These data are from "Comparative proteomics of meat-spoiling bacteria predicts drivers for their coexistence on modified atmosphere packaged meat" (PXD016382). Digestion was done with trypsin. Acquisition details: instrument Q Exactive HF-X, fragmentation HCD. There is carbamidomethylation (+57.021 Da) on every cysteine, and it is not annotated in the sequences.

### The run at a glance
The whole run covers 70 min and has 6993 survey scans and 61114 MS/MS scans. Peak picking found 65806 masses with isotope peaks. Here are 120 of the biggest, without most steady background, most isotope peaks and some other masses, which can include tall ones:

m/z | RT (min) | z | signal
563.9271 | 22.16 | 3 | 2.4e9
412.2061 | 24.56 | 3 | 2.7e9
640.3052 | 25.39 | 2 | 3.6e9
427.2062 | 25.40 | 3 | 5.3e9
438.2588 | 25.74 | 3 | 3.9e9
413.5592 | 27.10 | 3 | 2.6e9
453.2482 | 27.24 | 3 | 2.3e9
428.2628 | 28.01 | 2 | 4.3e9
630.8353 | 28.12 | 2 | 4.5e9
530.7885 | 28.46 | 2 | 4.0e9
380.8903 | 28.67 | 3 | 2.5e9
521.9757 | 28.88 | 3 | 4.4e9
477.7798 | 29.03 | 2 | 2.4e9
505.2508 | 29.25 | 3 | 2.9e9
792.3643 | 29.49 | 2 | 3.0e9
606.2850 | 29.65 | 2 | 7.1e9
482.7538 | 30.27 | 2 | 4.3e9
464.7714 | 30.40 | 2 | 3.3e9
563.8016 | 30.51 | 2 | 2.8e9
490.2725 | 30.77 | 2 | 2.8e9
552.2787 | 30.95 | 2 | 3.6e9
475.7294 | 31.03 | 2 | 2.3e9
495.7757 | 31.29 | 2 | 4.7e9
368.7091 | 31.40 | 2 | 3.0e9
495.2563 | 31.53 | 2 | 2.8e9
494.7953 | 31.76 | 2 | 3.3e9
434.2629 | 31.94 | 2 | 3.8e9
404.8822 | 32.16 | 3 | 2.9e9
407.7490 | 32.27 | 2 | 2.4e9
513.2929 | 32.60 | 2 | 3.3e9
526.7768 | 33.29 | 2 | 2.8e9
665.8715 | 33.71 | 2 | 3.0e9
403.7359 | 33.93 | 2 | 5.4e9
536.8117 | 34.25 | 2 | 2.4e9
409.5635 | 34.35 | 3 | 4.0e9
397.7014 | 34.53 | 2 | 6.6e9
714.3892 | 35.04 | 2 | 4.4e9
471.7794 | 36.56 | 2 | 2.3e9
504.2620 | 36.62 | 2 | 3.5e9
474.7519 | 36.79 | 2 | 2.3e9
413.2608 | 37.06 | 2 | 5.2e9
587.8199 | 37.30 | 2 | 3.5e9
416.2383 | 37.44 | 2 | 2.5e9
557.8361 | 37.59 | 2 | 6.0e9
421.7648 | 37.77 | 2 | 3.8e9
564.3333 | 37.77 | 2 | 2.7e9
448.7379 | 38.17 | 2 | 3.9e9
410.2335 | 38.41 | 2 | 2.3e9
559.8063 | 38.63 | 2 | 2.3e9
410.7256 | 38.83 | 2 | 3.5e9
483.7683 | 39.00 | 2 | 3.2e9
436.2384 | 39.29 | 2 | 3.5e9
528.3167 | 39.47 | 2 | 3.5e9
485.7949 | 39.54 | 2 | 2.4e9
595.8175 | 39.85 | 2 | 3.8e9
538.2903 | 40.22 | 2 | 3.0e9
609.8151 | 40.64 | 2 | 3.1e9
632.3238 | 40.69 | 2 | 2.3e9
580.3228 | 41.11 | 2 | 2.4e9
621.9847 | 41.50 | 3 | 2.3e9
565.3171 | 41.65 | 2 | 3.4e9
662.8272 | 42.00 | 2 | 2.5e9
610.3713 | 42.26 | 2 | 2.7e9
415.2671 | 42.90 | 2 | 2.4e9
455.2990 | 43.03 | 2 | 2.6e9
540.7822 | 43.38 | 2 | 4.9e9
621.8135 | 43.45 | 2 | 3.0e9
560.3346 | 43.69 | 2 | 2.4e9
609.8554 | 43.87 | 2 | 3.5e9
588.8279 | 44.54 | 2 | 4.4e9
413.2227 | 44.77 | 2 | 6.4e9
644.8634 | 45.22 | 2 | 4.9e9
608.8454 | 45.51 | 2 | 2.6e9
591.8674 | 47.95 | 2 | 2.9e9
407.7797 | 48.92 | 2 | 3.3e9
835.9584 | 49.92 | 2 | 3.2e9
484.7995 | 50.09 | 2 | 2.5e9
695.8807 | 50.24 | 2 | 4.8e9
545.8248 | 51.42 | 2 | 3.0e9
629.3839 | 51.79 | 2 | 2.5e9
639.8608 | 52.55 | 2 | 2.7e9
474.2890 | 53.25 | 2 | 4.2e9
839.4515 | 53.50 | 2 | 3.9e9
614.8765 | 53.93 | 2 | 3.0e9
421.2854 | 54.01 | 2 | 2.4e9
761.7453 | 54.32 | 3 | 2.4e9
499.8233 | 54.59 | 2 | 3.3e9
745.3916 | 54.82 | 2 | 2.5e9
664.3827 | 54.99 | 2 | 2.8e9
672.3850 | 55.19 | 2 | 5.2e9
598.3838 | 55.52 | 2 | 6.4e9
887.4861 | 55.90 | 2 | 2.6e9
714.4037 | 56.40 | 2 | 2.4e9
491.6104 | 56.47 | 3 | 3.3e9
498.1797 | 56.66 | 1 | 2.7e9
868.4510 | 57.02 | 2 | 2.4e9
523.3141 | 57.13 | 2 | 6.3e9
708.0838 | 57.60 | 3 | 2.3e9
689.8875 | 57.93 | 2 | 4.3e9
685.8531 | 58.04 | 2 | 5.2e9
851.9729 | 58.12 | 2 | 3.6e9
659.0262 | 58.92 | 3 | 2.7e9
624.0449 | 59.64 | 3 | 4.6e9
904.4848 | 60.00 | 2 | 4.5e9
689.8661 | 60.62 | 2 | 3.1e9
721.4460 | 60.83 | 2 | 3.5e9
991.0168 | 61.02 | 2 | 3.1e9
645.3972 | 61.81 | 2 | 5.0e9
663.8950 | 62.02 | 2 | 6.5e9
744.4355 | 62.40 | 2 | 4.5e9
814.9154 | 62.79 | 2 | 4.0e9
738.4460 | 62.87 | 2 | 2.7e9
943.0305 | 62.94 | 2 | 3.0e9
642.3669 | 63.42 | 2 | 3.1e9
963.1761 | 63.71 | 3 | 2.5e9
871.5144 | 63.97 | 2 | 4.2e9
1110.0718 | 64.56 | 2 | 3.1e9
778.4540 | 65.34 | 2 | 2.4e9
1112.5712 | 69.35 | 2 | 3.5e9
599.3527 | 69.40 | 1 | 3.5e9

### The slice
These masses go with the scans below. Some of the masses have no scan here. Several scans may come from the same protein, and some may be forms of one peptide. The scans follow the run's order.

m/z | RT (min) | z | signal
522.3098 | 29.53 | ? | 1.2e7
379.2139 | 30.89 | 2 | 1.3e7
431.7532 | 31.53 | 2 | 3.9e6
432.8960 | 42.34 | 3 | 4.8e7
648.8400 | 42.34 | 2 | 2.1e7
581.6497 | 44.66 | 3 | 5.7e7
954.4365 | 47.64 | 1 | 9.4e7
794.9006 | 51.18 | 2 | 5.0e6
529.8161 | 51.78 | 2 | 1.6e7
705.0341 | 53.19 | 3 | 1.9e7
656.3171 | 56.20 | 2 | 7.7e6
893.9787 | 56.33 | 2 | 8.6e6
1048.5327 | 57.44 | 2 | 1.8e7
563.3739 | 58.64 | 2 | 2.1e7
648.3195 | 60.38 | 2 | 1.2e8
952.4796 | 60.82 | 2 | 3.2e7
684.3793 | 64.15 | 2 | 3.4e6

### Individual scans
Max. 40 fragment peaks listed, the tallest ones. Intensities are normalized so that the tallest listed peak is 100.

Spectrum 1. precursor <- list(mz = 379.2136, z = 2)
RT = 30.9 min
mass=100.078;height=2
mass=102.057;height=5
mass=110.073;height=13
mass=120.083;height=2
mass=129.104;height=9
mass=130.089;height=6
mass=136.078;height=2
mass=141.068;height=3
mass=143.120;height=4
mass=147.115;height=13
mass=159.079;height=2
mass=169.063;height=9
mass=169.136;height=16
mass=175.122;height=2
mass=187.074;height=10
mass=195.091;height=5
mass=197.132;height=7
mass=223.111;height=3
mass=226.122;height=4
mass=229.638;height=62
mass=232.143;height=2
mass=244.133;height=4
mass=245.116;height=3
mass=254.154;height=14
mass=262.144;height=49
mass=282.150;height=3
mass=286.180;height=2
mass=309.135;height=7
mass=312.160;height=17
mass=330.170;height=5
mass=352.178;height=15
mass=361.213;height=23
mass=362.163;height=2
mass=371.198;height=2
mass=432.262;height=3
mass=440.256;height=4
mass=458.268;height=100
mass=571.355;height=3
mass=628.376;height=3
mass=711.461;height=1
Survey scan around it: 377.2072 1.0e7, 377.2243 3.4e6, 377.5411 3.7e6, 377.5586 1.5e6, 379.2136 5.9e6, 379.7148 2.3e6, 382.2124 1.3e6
Peak identities:
458.27,y4
229.64,y4++
262.14,y2
361.21,y3
312.16,int PVD
169.14,int PV-CO
147.12,y1
187.07,b2
169.06,b2-H2O
129.10,y1-H2O
197.13,int PV
130.09,y1-NH3
102.06,a1
244.13,y2-H2O
440.26,y4-H2O
628.38,y6
571.36,y5
245.12,y2-NH3
282.15,b3-H2O
286.18,y5++
159.08,a2
Suggested sequence: EGLPVDK (99%)
Source protein: ATP-dependent RNA helicase DbpA (dbpA, A0A7Z8D2P5)

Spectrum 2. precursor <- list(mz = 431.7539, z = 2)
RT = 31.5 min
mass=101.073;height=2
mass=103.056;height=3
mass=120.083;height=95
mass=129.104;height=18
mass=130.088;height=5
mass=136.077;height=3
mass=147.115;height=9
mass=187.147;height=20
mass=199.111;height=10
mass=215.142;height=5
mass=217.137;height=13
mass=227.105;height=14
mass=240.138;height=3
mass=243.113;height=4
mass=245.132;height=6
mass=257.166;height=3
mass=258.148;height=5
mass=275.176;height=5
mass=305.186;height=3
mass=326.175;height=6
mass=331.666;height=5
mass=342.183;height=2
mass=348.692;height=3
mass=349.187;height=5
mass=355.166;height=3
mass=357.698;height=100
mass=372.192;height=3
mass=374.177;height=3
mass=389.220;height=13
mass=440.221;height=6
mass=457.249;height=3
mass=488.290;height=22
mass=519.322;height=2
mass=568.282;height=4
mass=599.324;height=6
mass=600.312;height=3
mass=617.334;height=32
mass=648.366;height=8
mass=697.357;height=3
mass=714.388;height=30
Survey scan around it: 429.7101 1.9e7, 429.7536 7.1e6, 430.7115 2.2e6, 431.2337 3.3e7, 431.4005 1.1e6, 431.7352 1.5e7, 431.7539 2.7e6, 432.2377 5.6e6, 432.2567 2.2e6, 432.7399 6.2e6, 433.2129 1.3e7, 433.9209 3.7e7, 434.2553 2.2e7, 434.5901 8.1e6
Peak identities:
187.15,a2
129.10,y1-H2O
147.12,y1
648.37,y6
326.18,b3-H2O
130.09,y1-NH3
215.14,b2
305.19,y3
519.32,y5
Suggested sequence: TLETIGTK (90%)
Source protein: S-adenosylmethionine:tRNA ribosyltransferase-isomerase (queA, A0AAW8RC43)
Likely co-fragmented peptide: FPEVNQK, charge 2, m/z 431.23; its peaks: b2 245.13, y2 275.18, b3 374.18, y3 389.22, y4 488.29, y5 617.33, y6 714.39

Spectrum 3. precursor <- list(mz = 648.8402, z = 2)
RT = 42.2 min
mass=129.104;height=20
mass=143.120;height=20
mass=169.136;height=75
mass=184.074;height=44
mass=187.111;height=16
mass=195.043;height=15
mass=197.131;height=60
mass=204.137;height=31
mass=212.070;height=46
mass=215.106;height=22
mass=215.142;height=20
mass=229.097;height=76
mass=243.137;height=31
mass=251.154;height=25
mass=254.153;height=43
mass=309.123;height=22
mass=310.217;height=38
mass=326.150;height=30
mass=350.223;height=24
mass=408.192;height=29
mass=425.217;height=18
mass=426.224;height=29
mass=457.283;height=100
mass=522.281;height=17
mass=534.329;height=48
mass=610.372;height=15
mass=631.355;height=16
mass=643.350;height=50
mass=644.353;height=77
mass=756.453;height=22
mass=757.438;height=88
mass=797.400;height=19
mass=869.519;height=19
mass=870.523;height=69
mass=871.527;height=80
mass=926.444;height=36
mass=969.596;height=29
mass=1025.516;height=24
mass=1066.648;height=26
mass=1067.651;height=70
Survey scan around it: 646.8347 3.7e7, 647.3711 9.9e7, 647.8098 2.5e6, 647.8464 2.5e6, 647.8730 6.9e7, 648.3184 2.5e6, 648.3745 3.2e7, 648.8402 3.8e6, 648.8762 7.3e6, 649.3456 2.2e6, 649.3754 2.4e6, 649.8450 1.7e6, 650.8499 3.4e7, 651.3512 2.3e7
Peak identities:
254.15,b3-H2O
926.44,y8
426.22,y4
1025.52,y9
797.40,y7
Suggested sequence: ATVVEELEHGGR (90%)
Source protein: S-adenosylmethionine:tRNA ribosyltransferase-isomerase (queA, A0AAW8RC43)

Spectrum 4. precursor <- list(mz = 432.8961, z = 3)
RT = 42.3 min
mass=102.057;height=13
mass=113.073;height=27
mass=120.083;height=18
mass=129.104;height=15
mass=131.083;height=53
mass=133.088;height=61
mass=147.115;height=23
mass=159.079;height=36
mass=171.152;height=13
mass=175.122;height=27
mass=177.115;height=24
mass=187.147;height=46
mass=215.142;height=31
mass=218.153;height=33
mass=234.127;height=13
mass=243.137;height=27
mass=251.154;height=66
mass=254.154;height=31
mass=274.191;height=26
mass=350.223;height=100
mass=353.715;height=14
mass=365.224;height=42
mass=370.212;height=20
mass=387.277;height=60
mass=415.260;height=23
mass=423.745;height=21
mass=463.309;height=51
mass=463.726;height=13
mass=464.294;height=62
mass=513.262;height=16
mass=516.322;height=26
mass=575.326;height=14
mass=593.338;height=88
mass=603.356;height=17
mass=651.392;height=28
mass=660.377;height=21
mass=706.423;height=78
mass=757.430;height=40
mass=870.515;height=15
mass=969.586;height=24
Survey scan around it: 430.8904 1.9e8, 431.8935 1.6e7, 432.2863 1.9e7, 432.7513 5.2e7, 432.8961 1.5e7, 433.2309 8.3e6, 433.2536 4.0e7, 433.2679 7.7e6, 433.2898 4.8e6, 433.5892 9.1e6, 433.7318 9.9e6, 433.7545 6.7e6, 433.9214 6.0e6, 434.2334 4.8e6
Peak identities:
254.15,b3-H2O
175.12,y1
513.26,y9++
463.73,y8++
Suggested sequence: ATVVEELEHGGR (90%)
Source protein: S-adenosylmethionine:tRNA ribosyltransferase-isomerase (queA, A0AAW8RC43)

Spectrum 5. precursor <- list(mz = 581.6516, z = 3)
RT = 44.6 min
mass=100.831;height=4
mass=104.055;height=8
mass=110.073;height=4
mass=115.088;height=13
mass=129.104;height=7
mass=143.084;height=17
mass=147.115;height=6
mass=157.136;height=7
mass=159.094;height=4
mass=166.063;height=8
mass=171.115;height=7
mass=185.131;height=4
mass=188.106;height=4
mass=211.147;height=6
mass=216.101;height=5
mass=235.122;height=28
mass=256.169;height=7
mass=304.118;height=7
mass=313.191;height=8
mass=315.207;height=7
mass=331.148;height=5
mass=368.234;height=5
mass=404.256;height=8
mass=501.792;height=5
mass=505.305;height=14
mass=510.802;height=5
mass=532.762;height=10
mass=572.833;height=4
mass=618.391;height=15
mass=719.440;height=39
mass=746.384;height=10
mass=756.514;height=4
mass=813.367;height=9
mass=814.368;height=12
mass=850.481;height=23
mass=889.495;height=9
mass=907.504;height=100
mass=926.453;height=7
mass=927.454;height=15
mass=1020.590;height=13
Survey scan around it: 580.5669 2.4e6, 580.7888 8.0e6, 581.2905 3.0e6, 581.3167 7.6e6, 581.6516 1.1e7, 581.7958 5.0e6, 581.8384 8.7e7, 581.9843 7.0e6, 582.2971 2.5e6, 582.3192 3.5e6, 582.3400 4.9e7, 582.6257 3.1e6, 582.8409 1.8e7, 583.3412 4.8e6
Peak identities:
315.21,y3
147.12,y1
216.10,b2
159.09,immonium W
188.11,a2
Suggested sequence: NTVNDQWETLVKPAK (60%); something unlisted (40%)
Source protein: S-adenosylmethionine:tRNA ribosyltransferase-isomerase (queA, A0AAW8RC43), if the peptide is right

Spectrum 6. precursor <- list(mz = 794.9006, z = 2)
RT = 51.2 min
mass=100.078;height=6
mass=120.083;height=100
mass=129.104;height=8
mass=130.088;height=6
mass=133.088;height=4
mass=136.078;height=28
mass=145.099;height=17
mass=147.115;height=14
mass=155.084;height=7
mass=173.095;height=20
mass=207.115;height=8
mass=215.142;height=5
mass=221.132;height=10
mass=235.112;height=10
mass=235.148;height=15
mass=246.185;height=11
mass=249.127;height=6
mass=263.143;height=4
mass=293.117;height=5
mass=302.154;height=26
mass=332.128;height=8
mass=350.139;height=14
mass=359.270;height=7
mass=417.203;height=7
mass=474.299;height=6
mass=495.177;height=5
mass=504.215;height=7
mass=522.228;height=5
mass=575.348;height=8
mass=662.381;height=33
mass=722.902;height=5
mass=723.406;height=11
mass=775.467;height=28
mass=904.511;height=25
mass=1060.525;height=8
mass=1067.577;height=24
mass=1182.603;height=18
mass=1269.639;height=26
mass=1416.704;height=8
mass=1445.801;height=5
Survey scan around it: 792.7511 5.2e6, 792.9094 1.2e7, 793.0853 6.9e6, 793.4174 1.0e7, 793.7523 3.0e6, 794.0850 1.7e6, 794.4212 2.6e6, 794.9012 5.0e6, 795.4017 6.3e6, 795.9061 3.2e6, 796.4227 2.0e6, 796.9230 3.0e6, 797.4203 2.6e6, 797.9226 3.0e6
Peak identities:
120.08,immonium F
662.38,y6
136.08,immonium Y
775.47,y7
302.15,b3-H2O
1269.64,y11
904.51,y8
1067.58,y9
173.10,b2
1182.60,y10
145.10,a2
147.12,y1
350.14,int FSD
246.19,y2
221.13,int TF-CO
235.11,int FS
575.35,y5
1416.70,y12
332.13,int FSD-H2O
207.12,int FS-CO
129.10,y1-H2O
359.27,y3
417.20,int ISTD
155.08,b2-H2O
504.22,b5-H2O
474.30,y4
130.09,y1-NH3
249.13,int TF
522.23,b5
495.18,int SDYE
293.12,int YE
Suggested sequence: ATFSDYEISTDIVK (99%)
Source protein: ATP-dependent RNA helicase DbpA (dbpA, A0A7Z8D2P5)

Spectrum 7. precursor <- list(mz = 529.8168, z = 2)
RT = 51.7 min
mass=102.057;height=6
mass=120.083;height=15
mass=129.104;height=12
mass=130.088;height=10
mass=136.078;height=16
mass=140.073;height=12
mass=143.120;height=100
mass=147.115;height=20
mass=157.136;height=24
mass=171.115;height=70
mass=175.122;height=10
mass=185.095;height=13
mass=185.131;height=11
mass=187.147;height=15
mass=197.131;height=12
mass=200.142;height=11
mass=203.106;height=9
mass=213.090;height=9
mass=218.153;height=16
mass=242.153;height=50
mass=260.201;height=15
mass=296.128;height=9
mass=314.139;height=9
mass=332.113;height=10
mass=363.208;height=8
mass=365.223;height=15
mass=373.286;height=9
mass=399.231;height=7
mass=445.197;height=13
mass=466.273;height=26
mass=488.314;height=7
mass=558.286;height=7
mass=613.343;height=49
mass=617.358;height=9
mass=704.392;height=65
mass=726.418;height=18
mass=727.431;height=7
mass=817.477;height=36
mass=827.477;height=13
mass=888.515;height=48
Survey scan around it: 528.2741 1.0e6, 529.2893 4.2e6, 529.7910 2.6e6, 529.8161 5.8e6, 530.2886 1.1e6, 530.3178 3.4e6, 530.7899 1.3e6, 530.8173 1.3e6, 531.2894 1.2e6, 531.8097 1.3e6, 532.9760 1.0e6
Peak identities:
143.12,a2
171.12,b2
704.39,y6
242.15,b3
888.52,y8
817.48,y7
157.14,int LA-CO
147.12,y1
260.20,y2
445.20,int LSED
129.10,y1-H2O
185.13,int LA
130.09,y1-NH3
332.11,int SED
373.29,y3
617.36,y5
488.31,y4
102.06,immonium E
Suggested sequence: GLALSEDILK (99%)
Source protein: ATP-dependent RNA helicase DbpA (dbpA, A0A7Z8D2P5)
Likely co-fragmented peptide: ETTLFTFAK, charge 2, m/z 529.29; its peaks: y2 218.15, y3 365.22, y4 466.27, y5 613.34, y7 827.48

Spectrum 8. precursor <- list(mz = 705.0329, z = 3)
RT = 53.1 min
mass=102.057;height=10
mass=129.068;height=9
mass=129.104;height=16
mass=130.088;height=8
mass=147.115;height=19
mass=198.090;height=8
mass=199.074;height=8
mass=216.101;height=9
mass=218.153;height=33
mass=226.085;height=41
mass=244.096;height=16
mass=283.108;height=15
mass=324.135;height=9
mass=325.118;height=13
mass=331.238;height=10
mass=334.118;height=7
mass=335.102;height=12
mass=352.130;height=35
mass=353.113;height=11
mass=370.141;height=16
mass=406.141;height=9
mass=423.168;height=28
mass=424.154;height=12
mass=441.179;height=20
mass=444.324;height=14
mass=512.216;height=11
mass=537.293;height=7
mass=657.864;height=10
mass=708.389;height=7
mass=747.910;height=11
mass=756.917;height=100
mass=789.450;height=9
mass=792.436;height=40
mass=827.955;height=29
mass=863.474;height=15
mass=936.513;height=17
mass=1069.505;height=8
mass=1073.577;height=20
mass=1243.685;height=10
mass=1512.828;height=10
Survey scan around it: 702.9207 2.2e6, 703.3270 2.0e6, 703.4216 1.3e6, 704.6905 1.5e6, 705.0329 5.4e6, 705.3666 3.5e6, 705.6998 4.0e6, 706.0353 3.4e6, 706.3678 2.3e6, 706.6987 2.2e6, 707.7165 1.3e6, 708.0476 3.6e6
Peak identities:
756.92,y14++
226.09,b2-H2O
792.44,y15++
218.15,y2
827.96,y16++
441.18,b5-H2O
1073.58,y9
147.12,y1
936.51,y8
244.10,b2
370.14,b4-H2O
129.10,y1-H2O
863.47,y17++
283.11,b3-H2O
444.32,y4
512.22,b6-H2O
747.91,y14-H2O++
1512.83,y14
331.24,y3
1243.69,y11
102.06,a1
657.86,y12++
216.10,a2
129.07,int AG
789.45,y7
130.09,y1-NH3
708.39,y13++
537.29,y9++
Suggested sequence: ENGSAAAPTAGLHFTEDLLAK (99%)
Source protein: S-adenosylmethionine:tRNA ribosyltransferase-isomerase (queA, A0AAW8RC43)

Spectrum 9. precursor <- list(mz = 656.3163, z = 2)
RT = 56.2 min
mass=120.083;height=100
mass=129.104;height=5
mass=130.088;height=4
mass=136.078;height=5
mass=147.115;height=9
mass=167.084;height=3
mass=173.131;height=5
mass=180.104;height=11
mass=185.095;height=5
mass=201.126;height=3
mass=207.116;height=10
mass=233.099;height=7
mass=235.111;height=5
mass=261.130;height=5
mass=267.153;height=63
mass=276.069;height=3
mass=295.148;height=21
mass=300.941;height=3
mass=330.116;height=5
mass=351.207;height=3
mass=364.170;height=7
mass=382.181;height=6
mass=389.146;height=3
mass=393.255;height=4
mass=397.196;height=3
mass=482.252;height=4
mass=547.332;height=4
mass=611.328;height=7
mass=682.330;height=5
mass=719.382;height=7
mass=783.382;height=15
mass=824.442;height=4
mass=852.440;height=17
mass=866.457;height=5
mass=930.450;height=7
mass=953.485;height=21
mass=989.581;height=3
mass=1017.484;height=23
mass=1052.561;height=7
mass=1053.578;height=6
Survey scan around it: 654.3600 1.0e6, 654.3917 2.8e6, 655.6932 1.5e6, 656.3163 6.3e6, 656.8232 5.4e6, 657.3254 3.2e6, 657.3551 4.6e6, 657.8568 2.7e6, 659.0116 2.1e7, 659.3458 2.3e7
Peak identities:
120.08,immonium F
267.15,a2
1017.48,y9
953.49,y9-CH4SO
295.15,b2
783.38,y7
207.12,int FS-CO
147.12,y1
364.17,b3-H2O
611.33,y5
930.45,y8
719.38,y7-CH4SO
382.18,b3
866.46,y8-CH4SO
235.11,int FS
129.10,y1-H2O
393.26,y3
130.09,y1-NH3
547.33,y5-CH4SO
Suggested sequence: FFSFGDAM(ox)FVK (99%)
Source protein: S-adenosylmethionine:tRNA ribosyltransferase-isomerase (queA, A0AAW8RC43)
Likely co-fragmented peptide: EMSIGLAEMGFK, charge 2, m/z 656.83; its peaks: y3 351.21, y4 482.25, y6 682.33, y8 852.44, y10 1052.56

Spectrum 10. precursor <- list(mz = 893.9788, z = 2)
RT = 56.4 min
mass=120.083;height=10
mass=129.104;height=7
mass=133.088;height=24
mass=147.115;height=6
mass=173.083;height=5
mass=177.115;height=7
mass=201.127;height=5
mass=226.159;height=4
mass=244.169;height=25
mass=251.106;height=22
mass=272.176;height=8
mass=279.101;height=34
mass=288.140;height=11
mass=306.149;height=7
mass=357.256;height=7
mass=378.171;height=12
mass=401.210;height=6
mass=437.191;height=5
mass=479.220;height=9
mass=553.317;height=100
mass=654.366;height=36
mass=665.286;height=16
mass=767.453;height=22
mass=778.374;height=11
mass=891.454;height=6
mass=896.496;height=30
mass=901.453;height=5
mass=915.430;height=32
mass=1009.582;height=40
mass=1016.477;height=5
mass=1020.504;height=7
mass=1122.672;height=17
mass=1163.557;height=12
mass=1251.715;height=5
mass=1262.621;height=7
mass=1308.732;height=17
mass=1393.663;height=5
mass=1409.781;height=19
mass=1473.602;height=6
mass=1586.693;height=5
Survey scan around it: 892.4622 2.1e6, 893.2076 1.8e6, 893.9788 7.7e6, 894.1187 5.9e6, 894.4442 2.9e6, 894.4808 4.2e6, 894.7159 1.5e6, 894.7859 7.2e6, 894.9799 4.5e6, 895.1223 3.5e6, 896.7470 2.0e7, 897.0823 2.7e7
Peak identities:
553.32,y5
1009.58,y9
654.37,y6
279.10,b2
896.50,y8
767.45,y7
251.11,a2
1409.78,y13
1122.67,y10
1308.73,y12
665.29,b6
378.17,b3
778.37,b7
479.22,b4
272.18,y2
1020.50,b9
891.45,b8
401.21,int TGEI
201.13,int VT
1251.72,y11
Suggested sequence: DYVTGEILEITPPSPR (99%)
Source protein: ATP-dependent RNA helicase DbpA (dbpA, A0A7Z8D2P5)

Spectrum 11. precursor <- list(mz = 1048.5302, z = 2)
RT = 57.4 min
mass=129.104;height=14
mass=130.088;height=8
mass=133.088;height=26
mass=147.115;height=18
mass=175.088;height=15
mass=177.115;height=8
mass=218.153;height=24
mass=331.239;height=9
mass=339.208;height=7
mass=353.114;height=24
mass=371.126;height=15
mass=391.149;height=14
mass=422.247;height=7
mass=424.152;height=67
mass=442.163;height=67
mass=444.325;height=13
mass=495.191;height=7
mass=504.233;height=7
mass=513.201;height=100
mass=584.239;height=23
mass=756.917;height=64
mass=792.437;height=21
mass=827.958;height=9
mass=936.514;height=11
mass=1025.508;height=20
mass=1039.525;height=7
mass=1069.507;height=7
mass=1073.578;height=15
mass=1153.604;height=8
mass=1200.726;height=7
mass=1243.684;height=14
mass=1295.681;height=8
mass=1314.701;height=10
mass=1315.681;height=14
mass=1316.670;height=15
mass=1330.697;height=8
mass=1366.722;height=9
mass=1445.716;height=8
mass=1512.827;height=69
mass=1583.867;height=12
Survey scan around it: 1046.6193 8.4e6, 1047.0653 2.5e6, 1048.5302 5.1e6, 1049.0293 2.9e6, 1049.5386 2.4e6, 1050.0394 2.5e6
Relative to scan 8, the neutral mass is about 17.03 Da lighter. The peaks in common include that scan's y4, y8, y9, y11, y14, y14++, y15++ and y16++.
Peak identities:
513.20,b6
1512.83,y14
442.16,b5
424.15,b5-H2O
756.92,y14++
218.15,y2
353.11,b4-H2O
584.24,b7
792.44,y15++
147.12,y1
1073.58,y9
371.13,b4
1243.68,y11
129.10,y1-H2O
444.33,y4
1583.87,y15
936.51,y8
331.24,y3
827.96,y16++
130.09,y1-NH3
495.19,b6-H2O
1039.53,precursor-H2O++
Suggested sequence: EN(-nh3)GSAAAPTAGLHFTEDLLAK (70%); something unlisted (30%)
Source protein: S-adenosylmethionine:tRNA ribosyltransferase-isomerase (queA, A0AAW8RC43), if the peptide is right

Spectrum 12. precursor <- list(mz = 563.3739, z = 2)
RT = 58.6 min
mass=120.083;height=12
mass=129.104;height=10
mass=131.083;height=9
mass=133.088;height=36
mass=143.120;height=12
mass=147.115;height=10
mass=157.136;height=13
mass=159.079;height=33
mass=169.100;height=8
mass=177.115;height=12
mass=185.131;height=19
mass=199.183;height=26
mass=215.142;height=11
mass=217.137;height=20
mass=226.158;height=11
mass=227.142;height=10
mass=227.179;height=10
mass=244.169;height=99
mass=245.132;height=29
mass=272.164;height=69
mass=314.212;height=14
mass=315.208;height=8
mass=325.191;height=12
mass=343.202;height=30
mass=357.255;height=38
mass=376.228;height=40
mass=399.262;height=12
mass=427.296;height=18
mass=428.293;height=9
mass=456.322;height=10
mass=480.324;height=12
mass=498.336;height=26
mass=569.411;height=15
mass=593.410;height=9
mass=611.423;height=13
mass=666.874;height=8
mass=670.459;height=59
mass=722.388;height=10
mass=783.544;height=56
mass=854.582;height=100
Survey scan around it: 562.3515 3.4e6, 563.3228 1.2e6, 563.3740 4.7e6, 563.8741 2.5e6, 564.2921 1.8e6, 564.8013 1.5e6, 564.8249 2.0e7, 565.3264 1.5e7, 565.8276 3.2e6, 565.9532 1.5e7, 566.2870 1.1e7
Peak identities:
854.58,y8
244.17,y2
272.16,b3
670.46,y6
783.54,y7
357.26,y3
159.08,b2
343.20,b4
185.13,int IA
427.30,int LTLV
569.41,y5
314.21,int TLV
157.14,int IA-CO
325.19,b4-H2O
215.14,int LT
226.16,y2-H2O
147.12,y1
129.10,y1-H2O
227.14,y2-NH3
456.32,y4
131.08,a2
315.21,a4
Suggested sequence: TGIALTLVLPK (99%)
Source protein: ATP-dependent RNA helicase DbpA (dbpA, A0A7Z8D2P5)

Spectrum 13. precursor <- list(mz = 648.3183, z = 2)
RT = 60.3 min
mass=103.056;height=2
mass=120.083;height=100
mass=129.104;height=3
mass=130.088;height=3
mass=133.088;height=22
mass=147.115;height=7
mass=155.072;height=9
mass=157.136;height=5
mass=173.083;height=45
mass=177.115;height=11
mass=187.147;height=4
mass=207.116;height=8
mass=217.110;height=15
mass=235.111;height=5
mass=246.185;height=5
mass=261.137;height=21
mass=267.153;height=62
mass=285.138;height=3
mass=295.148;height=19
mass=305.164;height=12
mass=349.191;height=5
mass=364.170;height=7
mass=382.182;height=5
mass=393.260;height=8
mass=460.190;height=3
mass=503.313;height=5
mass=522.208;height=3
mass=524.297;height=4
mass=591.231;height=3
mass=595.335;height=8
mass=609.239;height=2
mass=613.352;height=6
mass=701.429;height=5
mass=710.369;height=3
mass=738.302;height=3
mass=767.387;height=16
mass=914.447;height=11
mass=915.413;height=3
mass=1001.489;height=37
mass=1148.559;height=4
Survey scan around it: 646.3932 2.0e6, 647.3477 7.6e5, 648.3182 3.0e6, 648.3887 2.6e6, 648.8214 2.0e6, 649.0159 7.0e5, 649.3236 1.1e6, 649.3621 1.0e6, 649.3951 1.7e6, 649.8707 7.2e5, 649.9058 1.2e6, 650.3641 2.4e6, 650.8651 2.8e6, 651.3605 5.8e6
Compared with scan 9, the neutral mass is about 16.00 Da lighter. The peaks in common include that scan's b2, b3 and y1. Moved by the same mass: that scan's y5 to 595.34, y7 to 767.39, y9 to 1001.49.
Peak identities:
120.08,immonium F
267.15,a2
1001.49,y9
295.15,b2
767.39,y7
207.12,int FS-CO
595.34,y5
364.17,b3-H2O
147.12,y1
382.18,b3
246.19,y2
235.11,int FS
1148.56,y10
524.30,y4
129.10,y1-H2O
130.09,y1-NH3
710.37,y6
Suggested sequence: FFSFGDAMFVK (99%)
Source protein: S-adenosylmethionine:tRNA ribosyltransferase-isomerase (queA, A0AAW8RC43)

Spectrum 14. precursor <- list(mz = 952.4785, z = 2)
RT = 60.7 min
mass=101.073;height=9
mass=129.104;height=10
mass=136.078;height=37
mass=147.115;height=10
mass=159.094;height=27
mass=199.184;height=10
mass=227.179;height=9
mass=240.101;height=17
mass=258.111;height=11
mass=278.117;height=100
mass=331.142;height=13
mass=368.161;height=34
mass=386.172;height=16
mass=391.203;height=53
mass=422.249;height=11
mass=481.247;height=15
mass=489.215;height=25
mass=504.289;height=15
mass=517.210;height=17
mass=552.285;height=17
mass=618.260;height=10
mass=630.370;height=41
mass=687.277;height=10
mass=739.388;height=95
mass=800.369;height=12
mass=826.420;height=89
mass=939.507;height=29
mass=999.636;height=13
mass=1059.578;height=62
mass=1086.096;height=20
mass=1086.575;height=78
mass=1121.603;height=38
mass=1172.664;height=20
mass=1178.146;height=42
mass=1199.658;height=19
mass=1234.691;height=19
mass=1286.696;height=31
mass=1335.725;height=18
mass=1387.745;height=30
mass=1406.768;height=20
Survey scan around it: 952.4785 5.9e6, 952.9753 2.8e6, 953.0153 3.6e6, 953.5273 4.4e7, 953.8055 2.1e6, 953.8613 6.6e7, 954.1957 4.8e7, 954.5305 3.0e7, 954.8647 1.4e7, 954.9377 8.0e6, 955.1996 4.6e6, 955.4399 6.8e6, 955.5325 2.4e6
Peak identities:
739.39,y6
826.42,y7
1086.58,y9
136.08,immonium Y
1286.70,y11
1387.75,y12
939.51,y8
159.09,immonium W
489.22,a5
1199.66,y10
517.21,b5
331.14,int SGW
800.37,b8-H2O
422.25,y3
147.12,y1
129.10,y1-H2O
618.26,b6
687.28,b7-H2O
101.07,immonium Q
Suggested sequence: ADSGWTSIFISPGYQFK (99%)
Source protein: S-adenosylmethionine:tRNA ribosyltransferase-isomerase (queA, A0AAW8RC43)
Likely co-fragmented peptide: EQQIAYLPNAFPISWK, charge 2, m/z 953.01; its peaks: b2 258.11, b3 386.17, y5 630.37, y9 1059.58, y10 1172.66, y11 1335.73, y12 1406.77

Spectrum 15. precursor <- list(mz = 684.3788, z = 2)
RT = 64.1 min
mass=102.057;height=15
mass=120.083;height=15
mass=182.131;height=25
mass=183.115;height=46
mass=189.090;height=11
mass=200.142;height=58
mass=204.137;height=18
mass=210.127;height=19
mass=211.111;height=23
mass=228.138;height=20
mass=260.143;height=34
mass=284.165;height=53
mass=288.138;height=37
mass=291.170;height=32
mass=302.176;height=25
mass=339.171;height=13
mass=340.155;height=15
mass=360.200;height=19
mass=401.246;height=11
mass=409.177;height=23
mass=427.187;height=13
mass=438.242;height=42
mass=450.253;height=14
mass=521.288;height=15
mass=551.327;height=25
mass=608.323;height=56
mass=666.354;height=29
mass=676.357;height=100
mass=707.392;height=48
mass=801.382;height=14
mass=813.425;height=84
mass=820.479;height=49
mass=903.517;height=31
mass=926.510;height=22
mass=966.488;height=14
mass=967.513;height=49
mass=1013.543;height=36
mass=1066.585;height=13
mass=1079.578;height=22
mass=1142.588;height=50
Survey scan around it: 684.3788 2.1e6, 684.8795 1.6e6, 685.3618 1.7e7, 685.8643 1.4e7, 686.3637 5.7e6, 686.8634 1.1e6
Peak identities:
608.32,y6
284.17,b3-H2O
967.51,y9
820.48,y8
707.39,y7
903.52,y9-CH4SO
302.18,b3
360.20,int LVM(ox)
120.08,immonium F
521.29,y5
450.25,y4
1066.59,y10
189.09,b2
401.25,b4
Suggested sequence: STLVM(ox)LVSAFAGR (99%)
Source protein: S-adenosylmethionine:tRNA ribosyltransferase-isomerase (queA, A0AAW8RC43)

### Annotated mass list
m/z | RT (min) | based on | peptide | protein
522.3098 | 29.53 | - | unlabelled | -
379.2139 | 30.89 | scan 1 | EGLPVDK | dbpA
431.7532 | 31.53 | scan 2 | TLETIGTK | queA
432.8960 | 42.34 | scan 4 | ATVVEELEHGGR | queA
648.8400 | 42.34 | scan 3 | ATVVEELEHGGR | queA
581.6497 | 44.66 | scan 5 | NTVNDQWETLVKPAK (uncertain) | queA, if the peptide is right
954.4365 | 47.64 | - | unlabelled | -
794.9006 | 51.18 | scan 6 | ATFSDYEISTDIVK | dbpA
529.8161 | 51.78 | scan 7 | GLALSEDILK | dbpA
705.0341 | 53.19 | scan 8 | ENGSAAAPTAGLHFTEDLLAK | queA
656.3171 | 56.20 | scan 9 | FFSFGDAM(ox)FVK | queA
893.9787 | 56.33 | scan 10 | DYVTGEILEITPPSPR | dbpA
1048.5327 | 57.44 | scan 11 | EN(-nh3)GSAAAPTAGLHFTEDLLAK (uncertain) | queA, if the peptide is right
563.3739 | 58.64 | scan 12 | TGIALTLVLPK | dbpA
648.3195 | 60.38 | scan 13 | FFSFGDAMFVK | queA
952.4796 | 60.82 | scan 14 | ADSGWTSIFISPGYQFK | queA
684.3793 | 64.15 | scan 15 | STLVM(ox)LVSAFAGR | queA

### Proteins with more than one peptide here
- Scans 1, 6, 7, 10 and 12: 5 peptides of ATP-dependent RNA helicase DbpA (dbpA, A0A7Z8D2P5). These scans cover residues 4-17, 267-273, 341-351, 361-376 and 400-409 of its 483 residues.
- Scans 2, 3, 4, 8, 9, 13, 14 and 15: 6 peptides of S-adenosylmethionine:tRNA ribosyltransferase-isomerase (queA, A0AAW8RC43). These scans cover residues 118-129, 172-192, 260-267, 274-290, 304-316 and 333-343 of its 343 residues. Scans 5 and 11 may belong here too.